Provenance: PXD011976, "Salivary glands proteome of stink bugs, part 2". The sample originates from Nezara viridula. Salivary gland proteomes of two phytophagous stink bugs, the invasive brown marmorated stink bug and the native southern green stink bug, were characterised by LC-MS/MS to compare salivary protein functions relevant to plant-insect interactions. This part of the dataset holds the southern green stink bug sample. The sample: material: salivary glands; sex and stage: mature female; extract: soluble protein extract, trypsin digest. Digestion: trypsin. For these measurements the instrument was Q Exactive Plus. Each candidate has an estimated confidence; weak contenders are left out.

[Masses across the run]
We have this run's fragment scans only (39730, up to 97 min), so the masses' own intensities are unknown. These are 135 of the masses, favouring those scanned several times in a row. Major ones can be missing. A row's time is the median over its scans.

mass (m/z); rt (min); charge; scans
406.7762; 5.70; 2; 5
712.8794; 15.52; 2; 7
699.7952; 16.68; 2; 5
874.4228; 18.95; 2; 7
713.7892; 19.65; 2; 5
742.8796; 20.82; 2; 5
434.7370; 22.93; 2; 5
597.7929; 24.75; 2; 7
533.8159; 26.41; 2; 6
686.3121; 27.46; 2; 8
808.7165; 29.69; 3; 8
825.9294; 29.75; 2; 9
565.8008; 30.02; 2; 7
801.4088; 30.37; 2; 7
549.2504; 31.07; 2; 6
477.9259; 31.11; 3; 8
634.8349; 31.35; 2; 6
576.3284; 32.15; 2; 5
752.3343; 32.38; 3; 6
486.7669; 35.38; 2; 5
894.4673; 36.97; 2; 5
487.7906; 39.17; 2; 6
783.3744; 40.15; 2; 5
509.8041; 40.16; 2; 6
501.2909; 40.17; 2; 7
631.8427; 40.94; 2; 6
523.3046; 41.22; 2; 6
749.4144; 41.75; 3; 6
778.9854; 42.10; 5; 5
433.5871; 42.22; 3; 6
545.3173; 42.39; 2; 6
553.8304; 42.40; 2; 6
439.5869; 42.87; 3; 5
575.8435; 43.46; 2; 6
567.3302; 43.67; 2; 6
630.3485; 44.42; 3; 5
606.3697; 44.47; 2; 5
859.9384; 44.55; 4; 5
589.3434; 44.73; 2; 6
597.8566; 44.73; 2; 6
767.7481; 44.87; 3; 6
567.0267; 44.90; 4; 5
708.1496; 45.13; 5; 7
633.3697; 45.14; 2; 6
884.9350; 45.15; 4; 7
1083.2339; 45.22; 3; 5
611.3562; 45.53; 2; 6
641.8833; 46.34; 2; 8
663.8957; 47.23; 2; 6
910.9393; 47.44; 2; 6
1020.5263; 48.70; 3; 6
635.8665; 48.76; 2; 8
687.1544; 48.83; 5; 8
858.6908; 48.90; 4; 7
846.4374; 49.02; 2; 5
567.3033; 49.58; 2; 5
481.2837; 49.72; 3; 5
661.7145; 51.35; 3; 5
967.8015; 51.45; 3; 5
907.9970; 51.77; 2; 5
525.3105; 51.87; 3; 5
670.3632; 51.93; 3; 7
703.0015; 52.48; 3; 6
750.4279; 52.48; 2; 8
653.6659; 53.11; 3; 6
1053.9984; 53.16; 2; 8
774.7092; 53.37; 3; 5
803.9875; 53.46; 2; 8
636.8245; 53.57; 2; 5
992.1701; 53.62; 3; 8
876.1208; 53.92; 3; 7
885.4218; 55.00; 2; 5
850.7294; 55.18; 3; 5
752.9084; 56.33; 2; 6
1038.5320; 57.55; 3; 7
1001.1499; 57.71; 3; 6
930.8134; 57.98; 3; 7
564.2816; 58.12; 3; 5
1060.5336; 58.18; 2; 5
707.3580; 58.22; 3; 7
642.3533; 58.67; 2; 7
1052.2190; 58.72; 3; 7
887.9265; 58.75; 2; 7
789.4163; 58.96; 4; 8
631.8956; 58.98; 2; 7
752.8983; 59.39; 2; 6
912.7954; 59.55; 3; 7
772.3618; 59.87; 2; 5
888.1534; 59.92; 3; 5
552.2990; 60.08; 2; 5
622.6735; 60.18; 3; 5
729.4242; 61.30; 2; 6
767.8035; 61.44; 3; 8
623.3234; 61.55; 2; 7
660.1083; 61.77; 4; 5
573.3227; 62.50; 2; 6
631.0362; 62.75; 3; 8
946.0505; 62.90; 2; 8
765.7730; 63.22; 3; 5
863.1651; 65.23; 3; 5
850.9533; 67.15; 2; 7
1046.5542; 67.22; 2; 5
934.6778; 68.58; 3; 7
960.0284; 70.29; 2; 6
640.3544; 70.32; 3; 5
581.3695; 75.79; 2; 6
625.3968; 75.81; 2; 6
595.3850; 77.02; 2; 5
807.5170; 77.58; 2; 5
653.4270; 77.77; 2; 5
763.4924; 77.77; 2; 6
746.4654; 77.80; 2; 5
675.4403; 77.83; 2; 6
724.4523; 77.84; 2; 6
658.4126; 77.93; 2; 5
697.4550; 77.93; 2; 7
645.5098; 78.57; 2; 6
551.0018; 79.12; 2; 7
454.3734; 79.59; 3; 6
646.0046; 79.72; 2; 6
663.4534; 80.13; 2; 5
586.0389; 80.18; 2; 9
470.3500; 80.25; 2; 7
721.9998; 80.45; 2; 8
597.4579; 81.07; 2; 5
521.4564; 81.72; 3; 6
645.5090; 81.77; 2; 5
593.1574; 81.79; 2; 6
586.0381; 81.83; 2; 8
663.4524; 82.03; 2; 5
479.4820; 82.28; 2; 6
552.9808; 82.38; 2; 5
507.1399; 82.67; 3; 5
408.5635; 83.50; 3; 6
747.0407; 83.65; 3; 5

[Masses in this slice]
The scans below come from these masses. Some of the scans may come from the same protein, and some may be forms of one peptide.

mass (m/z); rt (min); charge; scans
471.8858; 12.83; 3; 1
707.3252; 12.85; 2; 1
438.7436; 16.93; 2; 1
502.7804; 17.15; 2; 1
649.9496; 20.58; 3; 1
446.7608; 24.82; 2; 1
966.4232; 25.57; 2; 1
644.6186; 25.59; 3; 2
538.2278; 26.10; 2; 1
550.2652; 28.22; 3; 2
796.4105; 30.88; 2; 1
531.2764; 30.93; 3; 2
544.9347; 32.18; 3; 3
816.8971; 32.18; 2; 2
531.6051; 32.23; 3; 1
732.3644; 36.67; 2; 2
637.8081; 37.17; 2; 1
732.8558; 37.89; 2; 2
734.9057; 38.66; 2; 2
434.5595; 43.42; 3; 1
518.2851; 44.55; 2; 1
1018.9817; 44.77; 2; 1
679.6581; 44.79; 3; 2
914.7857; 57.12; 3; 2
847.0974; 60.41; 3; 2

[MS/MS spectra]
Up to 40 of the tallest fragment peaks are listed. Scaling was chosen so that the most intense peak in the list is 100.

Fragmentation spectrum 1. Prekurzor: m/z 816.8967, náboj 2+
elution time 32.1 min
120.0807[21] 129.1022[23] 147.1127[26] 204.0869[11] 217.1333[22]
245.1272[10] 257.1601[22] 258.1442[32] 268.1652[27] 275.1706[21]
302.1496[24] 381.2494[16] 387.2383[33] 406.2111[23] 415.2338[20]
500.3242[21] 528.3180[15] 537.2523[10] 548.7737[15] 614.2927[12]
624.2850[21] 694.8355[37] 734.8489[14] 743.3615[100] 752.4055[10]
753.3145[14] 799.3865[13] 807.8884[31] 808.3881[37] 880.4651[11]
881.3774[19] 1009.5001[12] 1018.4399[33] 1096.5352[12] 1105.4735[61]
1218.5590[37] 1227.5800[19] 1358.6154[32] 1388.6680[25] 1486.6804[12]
Sequence: FPGLLSHQESMMQK (near certain)
Fragment annotation: 147.1127 y1; 275.1706 y2; 406.2111 y3; 537.2523 y4; 624.2850 y5; 881.3774 y7; 1018.4399 y8; 1105.4735 y9; 1218.5590 y10; 1388.6680 y12; 694.8355 y12 2+; 743.3615 y13 2+; 245.1272 b2; 302.1496 b3; 415.2338 b4; 528.3180 b5; 752.4055 b7; 880.4651 b8; 1009.5001 b9; 1096.5352 b10; 548.7737 b10 2+; 1227.5800 b11; 614.2927 b11 2+; 1358.6154 b12; 1486.6804 b13; 129.1022 y1-H2O; 257.1601 y2-H2O; 258.1442 y2-NH3; 217.1333 a2; 387.2383 a4; 500.3242 a5; 807.8884 prec-H2O 2+; 808.3881 prec-NH3 2+; 268.1652 internal-PGL; 381.2494 internal-PGLL; 120.0807 F immonium

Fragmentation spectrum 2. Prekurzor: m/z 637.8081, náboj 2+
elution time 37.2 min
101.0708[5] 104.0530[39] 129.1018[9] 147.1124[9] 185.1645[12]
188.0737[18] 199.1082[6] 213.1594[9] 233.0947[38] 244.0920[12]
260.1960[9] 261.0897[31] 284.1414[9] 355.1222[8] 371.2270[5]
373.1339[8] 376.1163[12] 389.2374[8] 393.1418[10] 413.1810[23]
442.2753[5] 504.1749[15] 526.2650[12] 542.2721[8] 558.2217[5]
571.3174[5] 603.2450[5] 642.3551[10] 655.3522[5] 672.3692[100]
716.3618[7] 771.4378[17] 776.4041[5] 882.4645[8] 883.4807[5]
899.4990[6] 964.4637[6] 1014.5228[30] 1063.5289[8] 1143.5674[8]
Sequence: MEDQVPWELK (near certain)
Fragment annotation: 147.1124 y1; 260.1960 y2; 389.2374 y3; 672.3692 y5; 771.4378 y6; 899.4990 y7; 1014.5228 y8; 1143.5674 y9; 261.0897 b2; 376.1163 b3; 504.1749 b4; 603.2450 b5; 129.1018 y1-H2O; 371.2270 y3-H2O; 882.4645 y7-NH3; 233.0947 a2; 244.0920 internal-DQ; 355.1222 internal-EDQ-H2O; 373.1339 internal-EDQ; 413.1810 internal-PWE; 526.2650 internal-PWEL; 101.0708 Q immonium; 104.0530 M immonium
Likely interfering peptide: HYQILQEDGALAEIGPR, charge 3, m/z 637.33; its peaks: 442.2753 y4; 542.2721 b4; 571.3174 y5; 642.3551 y6; 655.3522 b5

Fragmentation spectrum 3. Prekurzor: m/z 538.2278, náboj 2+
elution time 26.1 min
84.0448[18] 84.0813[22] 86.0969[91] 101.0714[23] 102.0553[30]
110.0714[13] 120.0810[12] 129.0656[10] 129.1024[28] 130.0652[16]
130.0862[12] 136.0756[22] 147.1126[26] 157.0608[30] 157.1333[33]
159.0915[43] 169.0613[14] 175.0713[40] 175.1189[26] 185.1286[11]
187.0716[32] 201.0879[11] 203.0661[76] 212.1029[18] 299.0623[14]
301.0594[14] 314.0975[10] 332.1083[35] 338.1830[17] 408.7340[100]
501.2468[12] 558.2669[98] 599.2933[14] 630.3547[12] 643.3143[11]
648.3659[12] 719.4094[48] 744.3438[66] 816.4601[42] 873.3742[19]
Sequence: SDEWGYYR (near certain)
Fragment annotation: 175.1189 y1; 338.1830 y2; 501.2468 y3; 558.2669 y4; 744.3438 y5; 203.0661 b2; 332.1083 b3; 314.0975 b3-H2O; 175.0713 a2; 84.0448 E-H2O immonium; 102.0553 E immonium; 136.0756 Y immonium; 159.0915 W immonium

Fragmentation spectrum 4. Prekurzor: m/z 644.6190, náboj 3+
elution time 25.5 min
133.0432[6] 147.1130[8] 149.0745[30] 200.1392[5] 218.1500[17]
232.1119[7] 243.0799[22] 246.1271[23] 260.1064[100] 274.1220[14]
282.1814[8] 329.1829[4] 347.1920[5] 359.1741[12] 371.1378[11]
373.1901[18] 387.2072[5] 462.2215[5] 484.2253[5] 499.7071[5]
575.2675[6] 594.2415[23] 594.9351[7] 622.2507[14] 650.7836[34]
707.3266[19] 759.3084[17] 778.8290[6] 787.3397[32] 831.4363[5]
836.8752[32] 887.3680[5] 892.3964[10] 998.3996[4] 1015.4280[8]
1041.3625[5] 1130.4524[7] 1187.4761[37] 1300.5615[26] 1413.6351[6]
Sequence: MQVC[+57.0215]ILGDQQHC[+57.0215]DEAK (near certain)
Fragment annotation: 147.1130 y1; 218.1500 y2; 347.1920 y3; 462.2215 y4; 622.2507 y5; 759.3084 y6; 887.3680 y7; 1015.4280 y8; 1130.4524 y9; 1187.4761 y10; 594.2415 y10 2+; 1300.5615 y11; 650.7836 y11 2+; 1413.6351 y12; 707.3266 y12 2+; 787.3397 y13 2+; 836.8752 y14 2+; 260.1064 b2; 359.1741 b3; 200.1392 y2-H2O; 329.1829 y3-H2O; 998.3996 y8-NH3; 499.7071 y8-NH3 2+; 778.8290 y13-NH3 2+; 892.3964 y15-NH3 2+; 243.0799 b2-NH3; 232.1119 a2; 246.1271 internal-C[+57.0215]I-CO; 274.1220 internal-C[+57.0215]I; 373.1901 internal-VC[+57.0215]I; 387.2072 internal-C[+57.0215]IL; 133.0432 C(cam) immonium

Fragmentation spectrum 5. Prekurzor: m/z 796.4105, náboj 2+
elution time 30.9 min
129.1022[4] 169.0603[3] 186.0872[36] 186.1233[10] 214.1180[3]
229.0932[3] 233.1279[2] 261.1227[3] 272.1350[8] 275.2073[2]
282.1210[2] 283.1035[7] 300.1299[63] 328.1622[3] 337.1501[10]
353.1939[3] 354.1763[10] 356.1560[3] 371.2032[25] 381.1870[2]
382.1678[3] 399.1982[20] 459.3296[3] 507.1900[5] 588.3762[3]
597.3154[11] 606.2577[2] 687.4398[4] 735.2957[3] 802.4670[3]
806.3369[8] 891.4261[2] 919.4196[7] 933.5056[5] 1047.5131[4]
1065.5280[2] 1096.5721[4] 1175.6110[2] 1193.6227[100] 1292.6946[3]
Sequence: ANNVPYMDVEALKK (near certain)
Fragment annotation: 275.2073 y2; 459.3296 y4; 588.3762 y5; 687.4398 y6; 802.4670 y7; 933.5056 y8; 1096.5721 y9; 1193.6227 y10; 597.3154 y10 2+; 1292.6946 y11; 186.0872 b2; 300.1299 b3; 399.1982 b4; 129.1022 y1-H2O; 1175.6110 y10-H2O; 169.0603 b2-NH3; 282.1210 b3-H2O; 283.1035 b3-NH3; 381.1870 b4-H2O; 382.1678 b4-NH3; 272.1350 a3; 371.2032 a4; 186.1233 internal-NV-CO; 214.1180 internal-NV; 229.0932 internal-NN; 233.1279 internal-PY-CO; 261.1227 internal-PY; 328.1622 internal-NNV; 507.1900 internal-PYMD; 606.2577 internal-PYMDV

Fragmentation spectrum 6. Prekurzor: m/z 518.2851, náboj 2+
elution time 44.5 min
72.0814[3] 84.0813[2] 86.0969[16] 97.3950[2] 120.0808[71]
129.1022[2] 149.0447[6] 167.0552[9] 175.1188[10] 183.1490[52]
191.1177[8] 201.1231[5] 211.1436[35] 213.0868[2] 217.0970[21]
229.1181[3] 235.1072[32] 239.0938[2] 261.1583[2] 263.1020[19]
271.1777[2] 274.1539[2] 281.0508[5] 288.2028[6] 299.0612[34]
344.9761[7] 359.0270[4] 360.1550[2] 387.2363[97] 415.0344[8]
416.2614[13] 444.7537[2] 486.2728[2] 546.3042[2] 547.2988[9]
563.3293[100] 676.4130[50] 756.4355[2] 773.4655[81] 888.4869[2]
Sequence: FDPLFQLR (near certain)
Fragment annotation: 175.1188 y1; 288.2028 y2; 416.2614 y3; 563.3293 y4; 676.4130 y5; 773.4655 y6; 387.2363 y6 2+; 888.4869 y7; 444.7537 y7 2+; 263.1020 b2; 360.1550 b3; 271.1777 y2-NH3; 546.3042 y4-NH3; 756.4355 y6-NH3; 235.1072 a2; 183.1490 internal-PL-CO; 211.1436 internal-PL; 213.0868 internal-DP; 261.1583 internal-LF; 486.2728 internal-PLFQ; 86.0969 L/I immonium; 120.0808 F immonium

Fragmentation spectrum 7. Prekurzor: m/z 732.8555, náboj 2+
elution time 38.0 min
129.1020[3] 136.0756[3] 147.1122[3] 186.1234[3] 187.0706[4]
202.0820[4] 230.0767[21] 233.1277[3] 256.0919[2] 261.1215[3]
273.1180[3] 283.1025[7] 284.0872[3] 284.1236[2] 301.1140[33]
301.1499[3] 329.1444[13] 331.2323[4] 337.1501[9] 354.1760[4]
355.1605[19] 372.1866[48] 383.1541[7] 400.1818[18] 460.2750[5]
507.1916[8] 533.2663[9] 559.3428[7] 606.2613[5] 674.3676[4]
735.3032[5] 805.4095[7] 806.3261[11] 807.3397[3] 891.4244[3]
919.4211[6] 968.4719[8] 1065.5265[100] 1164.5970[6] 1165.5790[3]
Sequence: AN[+0.9840]NVPYMDVEALK (near certain)
Fragment annotation: 147.1122 y1; 331.2323 y3; 460.2750 y4; 559.3428 y5; 674.3676 y6; 805.4095 y7; 968.4719 y8; 1065.5265 y9; 533.2663 y9 2+; 1164.5970 y10; 187.0706 b2; 301.1140 b3; 400.1818 b4; 129.1020 y1-H2O; 283.1025 b3-H2O; 284.0872 b3-NH3; 383.1541 b4-NH3; 273.1180 a3; 372.1866 a4; 202.0820 internal-N[+0.9840]N-CO; 230.0767 internal-N[+0.9840]N; 233.1277 internal-PY-CO; 261.1215 internal-PY; 329.1444 internal-N[+0.9840]NV; 507.1916 internal-PYMD; 606.2613 internal-PYMDV; 735.3032 internal-PYMDVE; 136.0756 Y immonium

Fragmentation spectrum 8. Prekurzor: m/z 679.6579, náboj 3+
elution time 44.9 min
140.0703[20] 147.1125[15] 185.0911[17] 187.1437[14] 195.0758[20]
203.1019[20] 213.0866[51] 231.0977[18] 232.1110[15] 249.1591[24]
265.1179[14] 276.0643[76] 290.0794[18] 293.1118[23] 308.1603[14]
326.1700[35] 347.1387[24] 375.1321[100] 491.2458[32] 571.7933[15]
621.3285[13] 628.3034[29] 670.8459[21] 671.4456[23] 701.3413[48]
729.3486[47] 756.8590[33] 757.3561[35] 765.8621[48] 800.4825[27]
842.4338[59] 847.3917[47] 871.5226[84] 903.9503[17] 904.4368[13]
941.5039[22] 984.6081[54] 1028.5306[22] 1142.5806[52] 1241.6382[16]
Sequence: ETLYEC[+57.0215]VNSVLTHSQEK (near certain)
Fragment annotation: 147.1125 y1; 491.2458 y4; 628.3034 y5; 729.3486 y6; 842.4338 y7; 941.5039 y8; 1028.5306 y9; 1142.5806 y10; 571.7933 y10 2+; 1241.6382 y11; 621.3285 y11 2+; 701.3413 y12 2+; 765.8621 y13 2+; 847.3917 y14 2+; 903.9503 y15 2+; 231.0977 b2; 756.8590 y13-H2O 2+; 757.3561 y13-NH3 2+; 213.0866 b2-H2O; 326.1700 b3-H2O; 203.1019 a2; 265.1179 internal-YE-CO; 290.0794 internal-EC[+57.0215]; 293.1118 internal-YE
Likely interfering peptide: C[+57.0215]DVIAEGIIAAVK, charge 2, m/z 679.87; its peaks: 276.0643 b2; 375.1321 b3; 671.4456 y7; 800.4825 y8; 871.5226 y9; 984.6081 y10

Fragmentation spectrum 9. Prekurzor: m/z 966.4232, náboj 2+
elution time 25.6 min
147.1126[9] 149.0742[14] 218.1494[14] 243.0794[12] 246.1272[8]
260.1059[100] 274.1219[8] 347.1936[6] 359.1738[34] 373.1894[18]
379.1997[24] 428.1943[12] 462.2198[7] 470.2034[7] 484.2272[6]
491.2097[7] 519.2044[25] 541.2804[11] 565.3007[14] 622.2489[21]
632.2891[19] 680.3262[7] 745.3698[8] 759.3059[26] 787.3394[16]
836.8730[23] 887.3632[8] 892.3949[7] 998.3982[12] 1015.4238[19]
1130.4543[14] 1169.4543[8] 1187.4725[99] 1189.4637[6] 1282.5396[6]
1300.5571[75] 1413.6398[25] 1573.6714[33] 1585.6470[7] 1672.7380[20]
Same neutral mass as scan 4, at another charge and at about the same time. Recurring here: that scan's y7, y8, y9, y10, y11, y12, y13 2+ and y14 2+.
Sequence: MQVC[+57.0215]ILGDQQHC[+57.0215]DEAK (near certain)
Fragment annotation: 147.1126 y1; 218.1494 y2; 347.1936 y3; 462.2198 y4; 622.2489 y5; 759.3059 y6; 887.3632 y7; 1015.4238 y8; 1130.4543 y9; 1187.4725 y10; 1300.5571 y11; 1413.6398 y12; 1573.6714 y13; 787.3394 y13 2+; 1672.7380 y14; 836.8730 y14 2+; 260.1059 b2; 359.1738 b3; 519.2044 b4; 632.2891 b5; 745.3698 b6; 1585.6470 b13; 998.3982 y8-NH3; 1169.4543 y10-H2O; 1282.5396 y11-H2O; 892.3949 y15-NH3 2+; 243.0794 b2-NH3; 491.2097 a4; 246.1272 internal-C[+57.0215]I-CO; 274.1219 internal-C[+57.0215]I; 373.1894 internal-VC[+57.0215]I

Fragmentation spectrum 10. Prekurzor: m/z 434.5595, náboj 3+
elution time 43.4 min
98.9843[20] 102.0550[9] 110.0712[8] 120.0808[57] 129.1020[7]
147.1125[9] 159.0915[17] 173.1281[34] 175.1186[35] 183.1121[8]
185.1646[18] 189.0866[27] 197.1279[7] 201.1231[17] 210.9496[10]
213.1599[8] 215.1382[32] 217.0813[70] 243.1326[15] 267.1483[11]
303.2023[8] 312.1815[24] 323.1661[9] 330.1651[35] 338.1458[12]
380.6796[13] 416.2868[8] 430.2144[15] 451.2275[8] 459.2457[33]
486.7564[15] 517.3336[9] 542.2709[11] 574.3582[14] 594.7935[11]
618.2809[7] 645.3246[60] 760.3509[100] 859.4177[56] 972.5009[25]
Sequence: LSELVDWFHR (near certain)
Fragment annotation: 175.1186 y1; 459.2457 y3; 645.3246 y4; 323.1661 y4 2+; 760.3509 y5; 380.6796 y5 2+; 859.4177 y6; 430.2144 y6 2+; 972.5009 y7; 486.7564 y7 2+; 594.7935 y9 2+; 201.1231 b2; 330.1651 b3; 542.2709 y8-H2O 2+; 183.1121 b2-H2O; 173.1281 a2; 185.1646 internal-LV-CO; 189.0866 internal-SE-CO; 213.1599 internal-LV; 215.1382 internal-EL-CO; 217.0813 internal-SE; 243.1326 internal-EL; 102.0550 E immonium; 110.0712 H immonium; 120.0808 F immonium; 159.0915 W immonium
Likely interfering peptide: EHALLAFTLGVK, charge 3, m/z 433.59; its peaks: 147.1125 y1; 303.2023 y3; 338.1458 b3; 416.2868 y4; 451.2275 b4; 517.3336 y5

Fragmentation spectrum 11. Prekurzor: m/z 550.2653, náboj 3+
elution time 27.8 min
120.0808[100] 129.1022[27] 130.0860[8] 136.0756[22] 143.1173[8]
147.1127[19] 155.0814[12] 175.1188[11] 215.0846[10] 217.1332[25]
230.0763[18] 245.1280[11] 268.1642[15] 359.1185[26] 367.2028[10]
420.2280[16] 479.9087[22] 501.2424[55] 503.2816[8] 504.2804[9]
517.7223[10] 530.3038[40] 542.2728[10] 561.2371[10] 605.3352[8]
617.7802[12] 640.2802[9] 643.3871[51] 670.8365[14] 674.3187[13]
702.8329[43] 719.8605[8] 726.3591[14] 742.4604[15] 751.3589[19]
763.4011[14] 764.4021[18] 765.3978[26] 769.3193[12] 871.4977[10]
Relative to scan 1, this peptide measures about 16.00 Da heavier. Recurring here: that scan's b2 and y1. Shifted by that mass, divided by the ion's charge: that scan's y5 to 640.2802, y12 2+ to 702.8329, y13 2+ to 751.3589.
Sequence: FPGLLSHQESM[+15.9949]MQK (toss-up); or FPGLLSHQESMM[+15.9949]QK (toss-up)
Positional isomers that this scan does not fully resolve.
Fragment annotation, assuming the first: 147.1127 y1; 640.2802 y5; 769.3193 y6; 517.7223 y8 2+; 561.2371 y9 2+; 617.7802 y10 2+; 674.3187 y11 2+; 702.8329 y12 2+; 751.3589 y13 2+; 501.2424 y13 3+; 245.1280 b2; 129.1022 y1-H2O; 130.0860 y1-NH3; 670.8365 y12-CH4SO 2+; 217.1332 a2; 268.1642 internal-PGL; 605.3352 internal-PGLLSH; 120.0808 F immonium

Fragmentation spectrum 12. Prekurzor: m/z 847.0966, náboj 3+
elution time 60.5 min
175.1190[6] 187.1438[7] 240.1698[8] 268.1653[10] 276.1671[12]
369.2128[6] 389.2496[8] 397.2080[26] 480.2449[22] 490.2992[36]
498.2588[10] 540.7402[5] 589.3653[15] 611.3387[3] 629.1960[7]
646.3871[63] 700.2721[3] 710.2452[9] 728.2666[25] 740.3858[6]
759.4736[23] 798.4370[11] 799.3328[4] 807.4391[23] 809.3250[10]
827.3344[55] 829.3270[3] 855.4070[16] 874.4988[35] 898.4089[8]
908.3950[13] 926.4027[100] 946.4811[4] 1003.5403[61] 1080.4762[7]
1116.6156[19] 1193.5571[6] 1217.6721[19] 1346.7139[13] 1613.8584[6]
Sequence: EC[+57.0215]HSDVVVPGIETLEDLGVTLTR (near certain)
Fragment annotation: 175.1190 y1; 276.1671 y2; 389.2496 y3; 490.2992 y4; 589.3653 y5; 646.3871 y6; 759.4736 y7; 874.4988 y8; 1003.5403 y9; 1116.6156 y10; 1217.6721 y11; 1346.7139 y12; 1613.8584 y15; 807.4391 y15 2+; 629.1960 b5; 728.2666 b6; 827.3344 b7; 926.4027 b8; 1080.4762 b10; 540.7402 b10 2+; 1193.5571 b11; 798.4370 y15-H2O 2+; 809.3250 b7-H2O; 908.3950 b8-H2O; 700.2721 a6; 898.4089 a8; 268.1653 internal-PGI; 397.2080 internal-PGIE; 498.2588 internal-PGIET; 611.3387 internal-PGIETL

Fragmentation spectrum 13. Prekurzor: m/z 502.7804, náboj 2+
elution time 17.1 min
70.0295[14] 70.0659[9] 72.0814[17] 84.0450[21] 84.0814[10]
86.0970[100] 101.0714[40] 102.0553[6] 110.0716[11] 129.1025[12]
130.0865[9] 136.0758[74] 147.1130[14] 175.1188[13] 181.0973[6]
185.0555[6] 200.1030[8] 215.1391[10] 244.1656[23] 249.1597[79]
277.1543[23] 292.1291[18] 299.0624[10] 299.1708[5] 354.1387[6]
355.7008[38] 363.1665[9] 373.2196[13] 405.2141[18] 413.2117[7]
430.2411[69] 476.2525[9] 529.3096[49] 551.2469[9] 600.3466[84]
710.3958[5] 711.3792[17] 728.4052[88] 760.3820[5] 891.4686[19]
Sequence: IYQAVGPTR (near certain)
Fragment annotation: 175.1188 y1; 373.2196 y3; 430.2411 y4; 529.3096 y5; 600.3466 y6; 728.4052 y7; 891.4686 y8; 277.1543 b2; 405.2141 b3; 476.2525 b4; 413.2117 y4-NH3; 710.3958 y7-H2O; 355.7008 y7-H2O 2+; 711.3792 b7-H2O; 249.1597 a2; 200.1030 internal-QA; 292.1291 internal-YQ; 299.1708 internal-QAV; 363.1665 internal-YQA; 70.0659 P immonium; 72.0814 V immonium; 84.0450 Q-NH3 immonium; 86.0970 L/I immonium; 101.0714 Q immonium; 136.0758 Y immonium

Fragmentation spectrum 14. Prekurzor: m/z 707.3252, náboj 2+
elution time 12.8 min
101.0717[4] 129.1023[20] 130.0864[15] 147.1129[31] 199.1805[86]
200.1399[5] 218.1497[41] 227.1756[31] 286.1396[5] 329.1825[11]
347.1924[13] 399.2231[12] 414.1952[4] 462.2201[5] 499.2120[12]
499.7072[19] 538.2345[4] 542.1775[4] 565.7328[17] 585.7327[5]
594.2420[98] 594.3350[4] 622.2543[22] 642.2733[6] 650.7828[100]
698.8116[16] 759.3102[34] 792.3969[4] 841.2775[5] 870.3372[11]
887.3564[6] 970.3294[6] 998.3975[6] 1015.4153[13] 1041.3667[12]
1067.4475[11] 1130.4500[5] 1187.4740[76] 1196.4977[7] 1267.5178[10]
Against scan 9, the neutral mass is about 518.20 Da lighter. Shared peaks include that scan's y3, y4, y5, y6, y7, y8, y9 and y10. Shifted by that mass: scan 9's b6 to 227.1756 (b2 here), b13 to 1067.4475 (b9 here).
Sequence: ILGDQQHC[+57.0215]DEAK (near certain)
Fragment annotation: 147.1129 y1; 218.1497 y2; 347.1924 y3; 462.2201 y4; 622.2543 y5; 759.3102 y6; 887.3564 y7; 1015.4153 y8; 1130.4500 y9; 565.7328 y9 2+; 1187.4740 y10; 594.2420 y10 2+; 650.7828 y11 2+; 227.1756 b2; 399.2231 b4; 792.3969 b7; 1067.4475 b9; 1196.4977 b10; 129.1023 y1-H2O; 130.0864 y1-NH3; 200.1399 y2-H2O; 329.1825 y3-H2O; 870.3372 y7-NH3; 998.3975 y8-NH3; 499.2120 y8-H2O 2+; 499.7072 y8-NH3 2+; 585.7327 y10-NH3 2+; 642.2733 y11-NH3 2+; 199.1805 a2; 698.8116 prec-NH3 2+; 286.1396 internal-LGD; 414.1952 internal-LGDQ; 101.0717 Q immonium

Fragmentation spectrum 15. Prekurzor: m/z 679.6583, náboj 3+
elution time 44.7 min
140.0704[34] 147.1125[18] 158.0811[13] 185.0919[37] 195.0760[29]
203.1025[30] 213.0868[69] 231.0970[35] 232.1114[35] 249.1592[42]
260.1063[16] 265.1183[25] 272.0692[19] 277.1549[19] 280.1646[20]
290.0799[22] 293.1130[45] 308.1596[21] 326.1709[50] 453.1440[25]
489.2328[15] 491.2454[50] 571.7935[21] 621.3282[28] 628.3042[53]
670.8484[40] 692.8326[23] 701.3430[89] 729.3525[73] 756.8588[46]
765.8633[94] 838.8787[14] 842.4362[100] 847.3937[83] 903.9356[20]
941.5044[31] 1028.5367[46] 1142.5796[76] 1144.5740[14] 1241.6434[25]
Same precursor as scan 8 and at about the same time. Shared peaks include that scan's y10, y10 2+, y11, y11 2+, y12 2+, y13 2+, y14 2+ and y15 2+.
Sequence: ETLYEC[+57.0215]VNSVLTHSQEK (near certain)
Fragment annotation: 147.1125 y1; 491.2454 y4; 628.3042 y5; 729.3525 y6; 842.4362 y7; 941.5044 y8; 1028.5367 y9; 1142.5796 y10; 571.7935 y10 2+; 1241.6434 y11; 621.3282 y11 2+; 701.3430 y12 2+; 765.8633 y13 2+; 847.3937 y14 2+; 903.9356 y15 2+; 231.0970 b2; 692.8326 y12-NH3 2+; 756.8588 y13-H2O 2+; 838.8787 y14-NH3 2+; 213.0868 b2-H2O; 326.1709 b3-H2O; 489.2328 b4-H2O; 203.1025 a2; 232.1114 internal-C[+57.0215]V-CO; 249.1592 internal-LY-CO; 260.1063 internal-C[+57.0215]V; 265.1183 internal-YE-CO; 272.0692 internal-EC[+57.0215]-H2O; 277.1549 internal-LY; 290.0799 internal-EC[+57.0215]; 293.1130 internal-YE; 453.1440 internal-YEC[+57.0215]

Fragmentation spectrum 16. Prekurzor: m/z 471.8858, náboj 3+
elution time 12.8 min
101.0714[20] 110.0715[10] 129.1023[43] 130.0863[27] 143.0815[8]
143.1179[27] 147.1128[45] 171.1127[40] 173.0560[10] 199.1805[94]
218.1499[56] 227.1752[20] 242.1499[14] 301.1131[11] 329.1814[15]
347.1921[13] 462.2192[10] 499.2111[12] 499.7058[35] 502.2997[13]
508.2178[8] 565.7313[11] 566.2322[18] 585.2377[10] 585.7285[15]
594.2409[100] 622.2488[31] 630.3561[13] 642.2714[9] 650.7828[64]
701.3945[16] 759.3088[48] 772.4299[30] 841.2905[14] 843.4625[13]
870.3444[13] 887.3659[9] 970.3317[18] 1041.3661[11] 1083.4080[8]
Same neutral mass as scan 14, at another charge and at about the same time. Recurring here: that scan's y3, y4, y5, y6, y7, y9 2+, y10 2+ and y11 2+.
Sequence: ILGDQQHC[+57.0215]DEAK (near certain)
Fragment annotation: 147.1128 y1; 218.1499 y2; 347.1921 y3; 462.2192 y4; 622.2488 y5; 759.3088 y6; 887.3659 y7; 508.2178 y8 2+; 565.7313 y9 2+; 594.2409 y10 2+; 650.7828 y11 2+; 227.1752 b2; 129.1023 y1-H2O; 130.0863 y1-NH3; 329.1814 y3-H2O; 870.3444 y7-NH3; 499.2111 y8-H2O 2+; 499.7058 y8-NH3 2+; 585.2377 y10-H2O 2+; 585.7285 y10-NH3 2+; 642.2714 y11-NH3 2+; 199.1805 a2; 143.1179 internal-LG-CO; 171.1127 internal-LG; 173.0560 internal-GD; 301.1131 internal-GDQ; 101.0714 Q immonium; 110.0715 H immonium

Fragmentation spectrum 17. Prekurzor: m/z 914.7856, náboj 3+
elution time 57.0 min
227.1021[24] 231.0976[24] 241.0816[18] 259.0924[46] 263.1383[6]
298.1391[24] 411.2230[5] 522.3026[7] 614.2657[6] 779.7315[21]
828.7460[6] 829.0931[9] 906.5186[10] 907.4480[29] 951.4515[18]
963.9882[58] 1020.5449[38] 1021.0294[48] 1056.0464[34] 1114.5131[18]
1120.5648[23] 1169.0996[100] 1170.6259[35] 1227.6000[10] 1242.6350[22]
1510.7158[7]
Sequence: EEFPEAIIFRPADIYGQEDSFLR (near certain)
Fragment annotation: 522.3026 y4; 951.4515 y8; 1114.5131 y9; 1227.6000 y10; 1510.7158 y13; 907.4480 y15 2+; 963.9882 y16 2+; 1056.0464 y18 2+; 1120.5648 y19 2+; 1169.0996 y20 2+; 779.7315 y20 3+; 1242.6350 y21 2+; 259.0924 b2; 241.0816 b2-H2O; 231.0976 a2; 227.1021 internal-PE; 298.1391 internal-PEA; 411.2230 internal-PEAI

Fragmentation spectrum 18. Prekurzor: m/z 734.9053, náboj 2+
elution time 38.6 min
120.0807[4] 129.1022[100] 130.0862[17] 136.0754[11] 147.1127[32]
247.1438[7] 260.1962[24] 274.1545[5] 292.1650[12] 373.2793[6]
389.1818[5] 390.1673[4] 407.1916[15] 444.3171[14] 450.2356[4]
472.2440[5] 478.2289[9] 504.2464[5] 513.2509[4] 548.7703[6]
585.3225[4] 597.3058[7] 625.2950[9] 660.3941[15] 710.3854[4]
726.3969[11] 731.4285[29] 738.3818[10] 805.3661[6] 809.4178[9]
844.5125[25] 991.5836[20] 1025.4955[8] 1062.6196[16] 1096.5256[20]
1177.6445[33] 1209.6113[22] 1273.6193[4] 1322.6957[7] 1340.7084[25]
Sequence: KYDAFLASEALIK (near certain)
Fragment annotation: 147.1127 y1; 260.1962 y2; 373.2793 y3; 444.3171 y4; 660.3941 y6; 731.4285 y7; 844.5125 y8; 991.5836 y9; 1062.6196 y10; 1177.6445 y11; 1340.7084 y12; 292.1650 b2; 407.1916 b3; 478.2289 b4; 625.2950 b5; 738.3818 b6; 809.4178 b7; 1025.4955 b9; 513.2509 b9 2+; 1096.5256 b10; 548.7703 b10 2+; 1209.6113 b11; 1322.6957 b12; 129.1022 y1-H2O; 130.0862 y1-NH3; 274.1545 b2-H2O; 389.1818 b3-H2O; 390.1673 b3-NH3; 504.2464 b9-H2O 2+; 450.2356 a4; 597.3058 a5; 710.3854 a6; 726.3969 prec-NH3 2+; 120.0807 F immonium; 136.0754 Y immonium

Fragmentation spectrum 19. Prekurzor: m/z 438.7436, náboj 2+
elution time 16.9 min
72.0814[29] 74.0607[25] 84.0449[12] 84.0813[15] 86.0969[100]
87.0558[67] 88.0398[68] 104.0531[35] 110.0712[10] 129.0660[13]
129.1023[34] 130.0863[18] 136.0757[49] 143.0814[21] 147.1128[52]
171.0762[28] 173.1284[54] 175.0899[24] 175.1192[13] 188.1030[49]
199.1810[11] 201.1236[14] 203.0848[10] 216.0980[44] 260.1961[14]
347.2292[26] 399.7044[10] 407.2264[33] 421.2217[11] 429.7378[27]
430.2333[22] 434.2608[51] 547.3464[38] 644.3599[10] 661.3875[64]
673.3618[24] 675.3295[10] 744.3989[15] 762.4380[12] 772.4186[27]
Sequence: NTNLSSLK (near certain)
Fragment annotation: 147.1128 y1; 260.1961 y2; 347.2292 y3; 434.2608 y4; 547.3464 y5; 661.3875 y6; 762.4380 y7; 216.0980 b2; 129.1023 y1-H2O; 130.0863 y1-NH3; 644.3599 y6-NH3; 87.0558 a1; 188.1030 a2; 429.7378 prec-H2O 2+; 430.2333 prec-NH3 2+; 173.1284 internal-LS-CO; 201.1236 internal-LS; 74.0607 T immonium; 84.0813 K-NH3 immonium; 86.0969 L/I immonium

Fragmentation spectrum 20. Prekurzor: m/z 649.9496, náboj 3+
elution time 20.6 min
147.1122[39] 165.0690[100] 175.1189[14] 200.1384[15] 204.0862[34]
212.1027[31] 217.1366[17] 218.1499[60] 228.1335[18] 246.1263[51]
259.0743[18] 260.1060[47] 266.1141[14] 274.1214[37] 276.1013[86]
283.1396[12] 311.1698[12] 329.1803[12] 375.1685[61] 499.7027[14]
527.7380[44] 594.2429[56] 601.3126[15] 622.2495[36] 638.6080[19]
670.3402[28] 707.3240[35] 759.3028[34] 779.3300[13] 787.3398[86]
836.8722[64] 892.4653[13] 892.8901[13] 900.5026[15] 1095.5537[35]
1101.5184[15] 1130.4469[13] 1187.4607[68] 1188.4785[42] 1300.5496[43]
Compared with scan 4, the neutral mass is about 15.99 Da heavier. Recurring here: that scan's y6, y9, y10, y10 2+, y11, y12 2+, y13 2+ and y14 2+. Moved by the same mass: that scan's b2 to 276.1013, b3 to 375.1685.
Sequence: M[+15.9949]QVC[+57.0215]ILGDQQHC[+57.0215]DEAK (near certain)
Fragment annotation: 147.1122 y1; 218.1499 y2; 622.2495 y5; 759.3028 y6; 1130.4469 y9; 1187.4607 y10; 594.2429 y10 2+; 1300.5496 y11; 707.3240 y12 2+; 787.3398 y13 2+; 836.8722 y14 2+; 276.1013 b2; 375.1685 b3; 200.1384 y2-H2O; 329.1803 y3-H2O; 499.7027 y8-NH3 2+; 212.1027 b2-CH4SO; 259.0743 b2-NH3; 311.1698 b3-CH4SO; 228.1335 internal-QV; 246.1263 internal-C[+57.0215]I-CO; 260.1060 internal-VC[+57.0215]; 274.1214 internal-C[+57.0215]I

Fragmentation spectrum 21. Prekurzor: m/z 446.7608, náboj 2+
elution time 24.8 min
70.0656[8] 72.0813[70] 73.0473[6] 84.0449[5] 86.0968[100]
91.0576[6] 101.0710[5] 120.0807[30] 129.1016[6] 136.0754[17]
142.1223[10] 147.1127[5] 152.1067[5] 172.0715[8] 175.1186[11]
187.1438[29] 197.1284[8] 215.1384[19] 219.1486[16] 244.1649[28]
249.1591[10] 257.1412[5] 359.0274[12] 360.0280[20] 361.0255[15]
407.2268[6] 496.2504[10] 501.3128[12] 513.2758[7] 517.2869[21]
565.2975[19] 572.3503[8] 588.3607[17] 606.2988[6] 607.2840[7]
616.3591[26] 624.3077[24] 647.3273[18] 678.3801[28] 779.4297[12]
Sequence: LTLGTYPK (near certain)
Fragment annotation: 147.1127 y1; 244.1649 y2; 407.2268 y3; 565.2975 y5; 678.3801 y6; 779.4297 y7; 215.1384 b2; 129.1016 y1-H2O; 197.1284 b2-H2O; 187.1438 a2; 70.0656 P immonium; 86.0968 L/I immonium; 136.0754 Y immonium

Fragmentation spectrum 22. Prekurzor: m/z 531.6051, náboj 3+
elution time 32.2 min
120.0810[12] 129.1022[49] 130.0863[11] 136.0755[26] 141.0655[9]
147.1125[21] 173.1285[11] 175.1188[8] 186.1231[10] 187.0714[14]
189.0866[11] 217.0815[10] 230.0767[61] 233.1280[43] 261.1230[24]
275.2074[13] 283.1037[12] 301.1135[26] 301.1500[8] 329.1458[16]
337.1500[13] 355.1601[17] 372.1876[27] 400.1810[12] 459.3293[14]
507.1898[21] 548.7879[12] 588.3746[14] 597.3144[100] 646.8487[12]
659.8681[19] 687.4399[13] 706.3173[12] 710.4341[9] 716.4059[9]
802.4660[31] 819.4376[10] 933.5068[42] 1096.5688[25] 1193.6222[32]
Against scan 5, this peptide measures about 0.99 Da heavier. Shared peaks include scan 5's y4, y5, y6, y7, y8, y9, y10 and y10 2+. Moved by the same mass: that scan's b2 to 187.0714, b3 to 301.1135, b4 to 400.1810.
Sequence: AN[+0.9840]NVPYMDVEALKK (very likely)
Fragment annotation: 147.1125 y1; 275.2074 y2; 459.3293 y4; 588.3746 y5; 687.4399 y6; 802.4660 y7; 933.5068 y8; 1096.5688 y9; 548.7879 y9 2+; 1193.6222 y10; 597.3144 y10 2+; 646.8487 y11 2+; 187.0714 b2; 301.1135 b3; 400.1810 b4; 129.1022 y1-H2O; 130.0863 y1-NH3; 283.1037 b3-H2O; 372.1876 a4; 230.0767 internal-N[+0.9840]N; 233.1280 internal-PY-CO; 261.1230 internal-PY; 329.1458 internal-N[+0.9840]NV; 507.1898 internal-PYMD; 136.0755 Y immonium

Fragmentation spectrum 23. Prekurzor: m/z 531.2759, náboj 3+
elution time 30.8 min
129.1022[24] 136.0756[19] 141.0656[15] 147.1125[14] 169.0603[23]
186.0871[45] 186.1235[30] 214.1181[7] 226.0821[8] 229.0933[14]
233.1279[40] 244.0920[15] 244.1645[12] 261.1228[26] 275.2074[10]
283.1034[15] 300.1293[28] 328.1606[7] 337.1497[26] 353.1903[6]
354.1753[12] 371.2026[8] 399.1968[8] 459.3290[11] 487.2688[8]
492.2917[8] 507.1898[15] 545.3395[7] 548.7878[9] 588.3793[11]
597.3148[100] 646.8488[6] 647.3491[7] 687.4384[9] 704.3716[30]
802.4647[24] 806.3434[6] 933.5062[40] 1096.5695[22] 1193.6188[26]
The same neutral mass as scan 5, at another charge and at about the same time. Shared peaks include scan 5's y2, y4, y6, y7, y8, y9, y10 and y10 2+.
Sequence: ANNVPYMDVEALKK (near certain)
Fragment annotation: 147.1125 y1; 275.2074 y2; 459.3290 y4; 687.4384 y6; 802.4647 y7; 933.5062 y8; 1096.5695 y9; 548.7878 y9 2+; 1193.6188 y10; 597.3148 y10 2+; 646.8488 y11 2+; 186.0871 b2; 300.1293 b3; 399.1968 b4; 129.1022 y1-H2O; 169.0603 b2-NH3; 283.1034 b3-NH3; 371.2026 a4; 186.1235 internal-NV-CO; 214.1181 internal-NV; 229.0933 internal-NN; 233.1279 internal-PY-CO; 261.1228 internal-PY; 328.1606 internal-NNV; 507.1898 internal-PYMD; 136.0756 Y immonium; 647.3491 y11 2+ M+1

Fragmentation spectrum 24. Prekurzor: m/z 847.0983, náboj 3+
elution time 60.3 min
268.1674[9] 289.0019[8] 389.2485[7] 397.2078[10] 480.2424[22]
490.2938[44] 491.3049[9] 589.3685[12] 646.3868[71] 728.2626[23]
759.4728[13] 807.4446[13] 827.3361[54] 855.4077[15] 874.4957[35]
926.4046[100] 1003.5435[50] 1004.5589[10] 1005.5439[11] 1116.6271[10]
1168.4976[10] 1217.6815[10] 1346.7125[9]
The same precursor as scan 12 and at about the same time. Shared peaks include that scan's y6, y7, y8, y9, y10, y11, y12 and y15 2+.
Sequence: EC[+57.0215]HSDVVVPGIETLEDLGVTLTR (near certain)
Fragment annotation: 389.2485 y3; 490.2938 y4; 589.3685 y5; 646.3868 y6; 759.4728 y7; 874.4957 y8; 1003.5435 y9; 1116.6271 y10; 1217.6815 y11; 1346.7125 y12; 807.4446 y15 2+; 728.2626 b6; 827.3361 b7; 926.4046 b8; 1004.5589 y19-H2O 2+; 268.1674 internal-PGI; 397.2078 internal-PGIE

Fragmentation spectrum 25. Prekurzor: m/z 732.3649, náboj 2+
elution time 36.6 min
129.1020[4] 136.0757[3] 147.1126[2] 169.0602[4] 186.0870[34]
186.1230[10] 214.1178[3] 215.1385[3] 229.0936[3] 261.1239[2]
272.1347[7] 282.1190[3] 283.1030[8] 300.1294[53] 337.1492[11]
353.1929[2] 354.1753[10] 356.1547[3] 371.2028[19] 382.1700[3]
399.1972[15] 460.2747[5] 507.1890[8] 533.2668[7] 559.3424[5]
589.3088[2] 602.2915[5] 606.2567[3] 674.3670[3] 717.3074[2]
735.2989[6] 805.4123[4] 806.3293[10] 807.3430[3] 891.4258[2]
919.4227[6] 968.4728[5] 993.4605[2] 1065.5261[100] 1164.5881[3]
Against scan 7, the neutral mass is about 0.98 Da lighter. The peaks in common include scan 7's y4, y5, y6, y7, y8, y9, y9 2+ and y10. Moved by the same mass: scan 7's b2 to 186.0870, b3 to 300.1294, b4 to 399.1972.
Sequence: ANNVPYMDVEALK (near certain)
Fragment annotation: 147.1126 y1; 460.2747 y4; 559.3424 y5; 674.3670 y6; 805.4123 y7; 968.4728 y8; 1065.5261 y9; 533.2668 y9 2+; 1164.5881 y10; 186.0870 b2; 300.1294 b3; 399.1972 b4; 129.1020 y1-H2O; 169.0602 b2-NH3; 282.1190 b3-H2O; 283.1030 b3-NH3; 382.1700 b4-NH3; 272.1347 a3; 371.2028 a4; 186.1230 internal-NV-CO; 214.1178 internal-NV; 229.0936 internal-NN; 261.1239 internal-PY; 507.1890 internal-PYMD; 606.2567 internal-PYMDV; 735.2989 internal-PYMDVE; 136.0757 Y immonium

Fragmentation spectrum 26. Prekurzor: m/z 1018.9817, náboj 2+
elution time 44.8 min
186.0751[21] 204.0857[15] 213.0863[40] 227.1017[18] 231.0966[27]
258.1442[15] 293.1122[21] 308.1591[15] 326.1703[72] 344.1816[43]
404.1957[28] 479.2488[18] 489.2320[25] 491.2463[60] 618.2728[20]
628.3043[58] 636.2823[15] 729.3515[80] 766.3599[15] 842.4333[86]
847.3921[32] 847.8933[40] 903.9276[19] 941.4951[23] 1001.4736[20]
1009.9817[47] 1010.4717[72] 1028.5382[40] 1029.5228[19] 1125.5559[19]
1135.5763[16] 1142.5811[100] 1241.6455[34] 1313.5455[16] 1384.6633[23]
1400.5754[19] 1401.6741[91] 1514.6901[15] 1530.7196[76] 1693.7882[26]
The same neutral mass as scan 8, in a different charge state and at about the same time. Shared peaks include that scan's y5, y6, y7, y8, y9, y10, y11 and y14 2+.
Sequence: ETLYEC[+57.0215]VNSVLTHSQEK (near certain)
Fragment annotation: 491.2463 y4; 628.3043 y5; 729.3515 y6; 842.4333 y7; 941.4951 y8; 1028.5382 y9; 1142.5811 y10; 1241.6455 y11; 1401.6741 y12; 1530.7196 y13; 1693.7882 y14; 847.3921 y14 2+; 903.9276 y15 2+; 231.0966 b2; 344.1816 b3; 636.2823 b5; 258.1442 y2-H2O; 1125.5559 y10-NH3; 1384.6633 y12-NH3; 213.0863 b2-H2O; 326.1703 b3-H2O; 489.2320 b4-H2O; 618.2728 b5-H2O; 1009.9817 prec-H2O 2+; 1010.4717 prec-NH3 2+; 293.1122 internal-YE; 847.8933 y14 2+ M+1

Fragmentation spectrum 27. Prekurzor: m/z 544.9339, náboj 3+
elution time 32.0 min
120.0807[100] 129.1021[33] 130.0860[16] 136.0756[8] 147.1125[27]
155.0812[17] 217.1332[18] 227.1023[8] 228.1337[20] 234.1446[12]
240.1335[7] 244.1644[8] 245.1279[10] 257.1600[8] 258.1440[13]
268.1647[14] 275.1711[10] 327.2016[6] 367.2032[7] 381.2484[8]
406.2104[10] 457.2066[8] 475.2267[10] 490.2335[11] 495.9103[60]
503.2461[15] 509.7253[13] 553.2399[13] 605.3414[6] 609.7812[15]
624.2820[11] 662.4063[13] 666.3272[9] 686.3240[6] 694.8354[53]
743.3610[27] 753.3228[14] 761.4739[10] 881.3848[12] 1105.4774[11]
The same neutral mass as scan 1, in a different charge state and at about the same time. Shared peaks include that scan's y1, y2, y3, y5, y7, y9, y12 2+ and y13 2+.
Sequence: FPGLLSHQESMMQK (near certain)
Fragment annotation: 147.1125 y1; 275.1711 y2; 406.2104 y3; 624.2820 y5; 753.3228 y6; 881.3848 y7; 509.7253 y8 2+; 1105.4774 y9; 553.2399 y9 2+; 609.7812 y10 2+; 666.3272 y11 2+; 694.8354 y12 2+; 743.3610 y13 2+; 495.9103 y13 3+; 245.1279 b2; 129.1021 y1-H2O; 130.0860 y1-NH3; 257.1600 y2-H2O; 258.1440 y2-NH3; 686.3240 y12-NH3 2+; 217.1332 a2; 155.0812 internal-PG; 268.1647 internal-PGL; 381.2484 internal-PGLL; 605.3414 internal-PGLLSH; 120.0807 F immonium

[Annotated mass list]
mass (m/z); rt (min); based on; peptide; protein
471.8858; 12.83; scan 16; ILGDQQHC[+57.0215]DEAK; Large ribosomal subunit protein uL1 (A0A9P0MPK4)
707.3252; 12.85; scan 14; ILGDQQHC[+57.0215]DEAK; Large ribosomal subunit protein uL1 (A0A9P0MPK4)
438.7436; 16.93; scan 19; NTNLSSLK; NADH dehydrogenase [ubiquinone] 1 alpha subcomplex subunit 9, mitochondrial (A0A9P0H4D5)
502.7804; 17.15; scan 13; IYQAVGPTR; NADH dehydrogenase [ubiquinone] 1 alpha subcomplex subunit 9, mitochondrial (A0A9P0H4D5)
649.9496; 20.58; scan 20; M[+15.9949]QVC[+57.0215]ILGDQQHC[+57.0215]DEAK; Large ribosomal subunit protein uL1 (A0A9P0MPK4)
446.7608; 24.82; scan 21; LTLGTYPK; NADH dehydrogenase [ubiquinone] 1 alpha subcomplex subunit 9, mitochondrial (A0A9P0H4D5)
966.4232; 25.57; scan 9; MQVC[+57.0215]ILGDQQHC[+57.0215]DEAK; Large ribosomal subunit protein uL1 (A0A9P0MPK4)
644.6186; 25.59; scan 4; MQVC[+57.0215]ILGDQQHC[+57.0215]DEAK; Large ribosomal subunit protein uL1 (A0A9P0MPK4)
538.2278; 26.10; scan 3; SDEWGYYR; NADH dehydrogenase [ubiquinone] 1 alpha subcomplex subunit 9, mitochondrial (A0A9P0H4D5)
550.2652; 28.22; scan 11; FPGLLSHQESM[+15.9949]MQK (site uncertain); Large ribosomal subunit protein uL1 (A0A9P0MPK4)
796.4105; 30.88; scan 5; ANNVPYMDVEALKK; Large ribosomal subunit protein uL1 (A0A9P0MPK4)
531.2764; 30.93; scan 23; ANNVPYMDVEALKK; Large ribosomal subunit protein uL1 (A0A9P0MPK4)
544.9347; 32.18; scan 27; FPGLLSHQESMMQK; Large ribosomal subunit protein uL1 (A0A9P0MPK4)
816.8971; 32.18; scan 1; FPGLLSHQESMMQK; Large ribosomal subunit protein uL1 (A0A9P0MPK4)
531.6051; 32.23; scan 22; AN[+0.9840]NVPYMDVEALKK; Large ribosomal subunit protein uL1 (A0A9P0MPK4)
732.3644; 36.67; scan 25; ANNVPYMDVEALK; Large ribosomal subunit protein uL1 (A0A9P0MPK4)
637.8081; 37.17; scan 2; MEDQVPWELK; NADH dehydrogenase [ubiquinone] 1 alpha subcomplex subunit 9, mitochondrial (A0A9P0H4D5)
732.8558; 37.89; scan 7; AN[+0.9840]NVPYMDVEALK; Large ribosomal subunit protein uL1 (A0A9P0MPK4)
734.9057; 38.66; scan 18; KYDAFLASEALIK; Large ribosomal subunit protein uL1 (A0A9P0MPK4)
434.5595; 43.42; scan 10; LSELVDWFHR; NADH dehydrogenase [ubiquinone] 1 alpha subcomplex subunit 9, mitochondrial (A0A9P0H4D5)
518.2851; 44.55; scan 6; FDPLFQLR; NADH dehydrogenase [ubiquinone] 1 alpha subcomplex subunit 9, mitochondrial (A0A9P0H4D5)
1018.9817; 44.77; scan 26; ETLYEC[+57.0215]VNSVLTHSQEK; Large ribosomal subunit protein uL1 (A0A9P0MPK4)
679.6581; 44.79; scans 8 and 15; ETLYEC[+57.0215]VNSVLTHSQEK; Large ribosomal subunit protein uL1 (A0A9P0MPK4)
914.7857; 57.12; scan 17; EEFPEAIIFRPADIYGQEDSFLR; NADH dehydrogenase [ubiquinone] 1 alpha subcomplex subunit 9, mitochondrial (A0A9P0H4D5)
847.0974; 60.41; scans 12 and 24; EC[+57.0215]HSDVVVPGIETLEDLGVTLTR; NADH dehydrogenase [ubiquinone] 1 alpha subcomplex subunit 9, mitochondrial (A0A9P0H4D5)

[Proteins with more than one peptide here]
- Scans 1, 4, 5, 7, 8, 9, 11, 14, 15, 16, 18, 20, 22, 23, 25, 26 and 27: 7 peptides of Large ribosomal subunit protein uL1 (NEZAVI_LOCUS11358, A0A9P0MPK4). These scans cover residues 8-24, 63-92, 106-118 and 134-147 of its 217 residues.
- Scans 2, 3, 6, 10, 12, 13, 17, 19, 21 and 24: 9 peptides of NADH dehydrogenase [ubiquinone] 1 alpha subcomplex subunit 9, mitochondrial (NEZAVI_LOCUS4084, A0A9P0H4D5). These scans cover residues 34-41, 199-221, 270-278, 281-290, 295-302, 307-314, 321-328 and 339-371 of its 397 residues.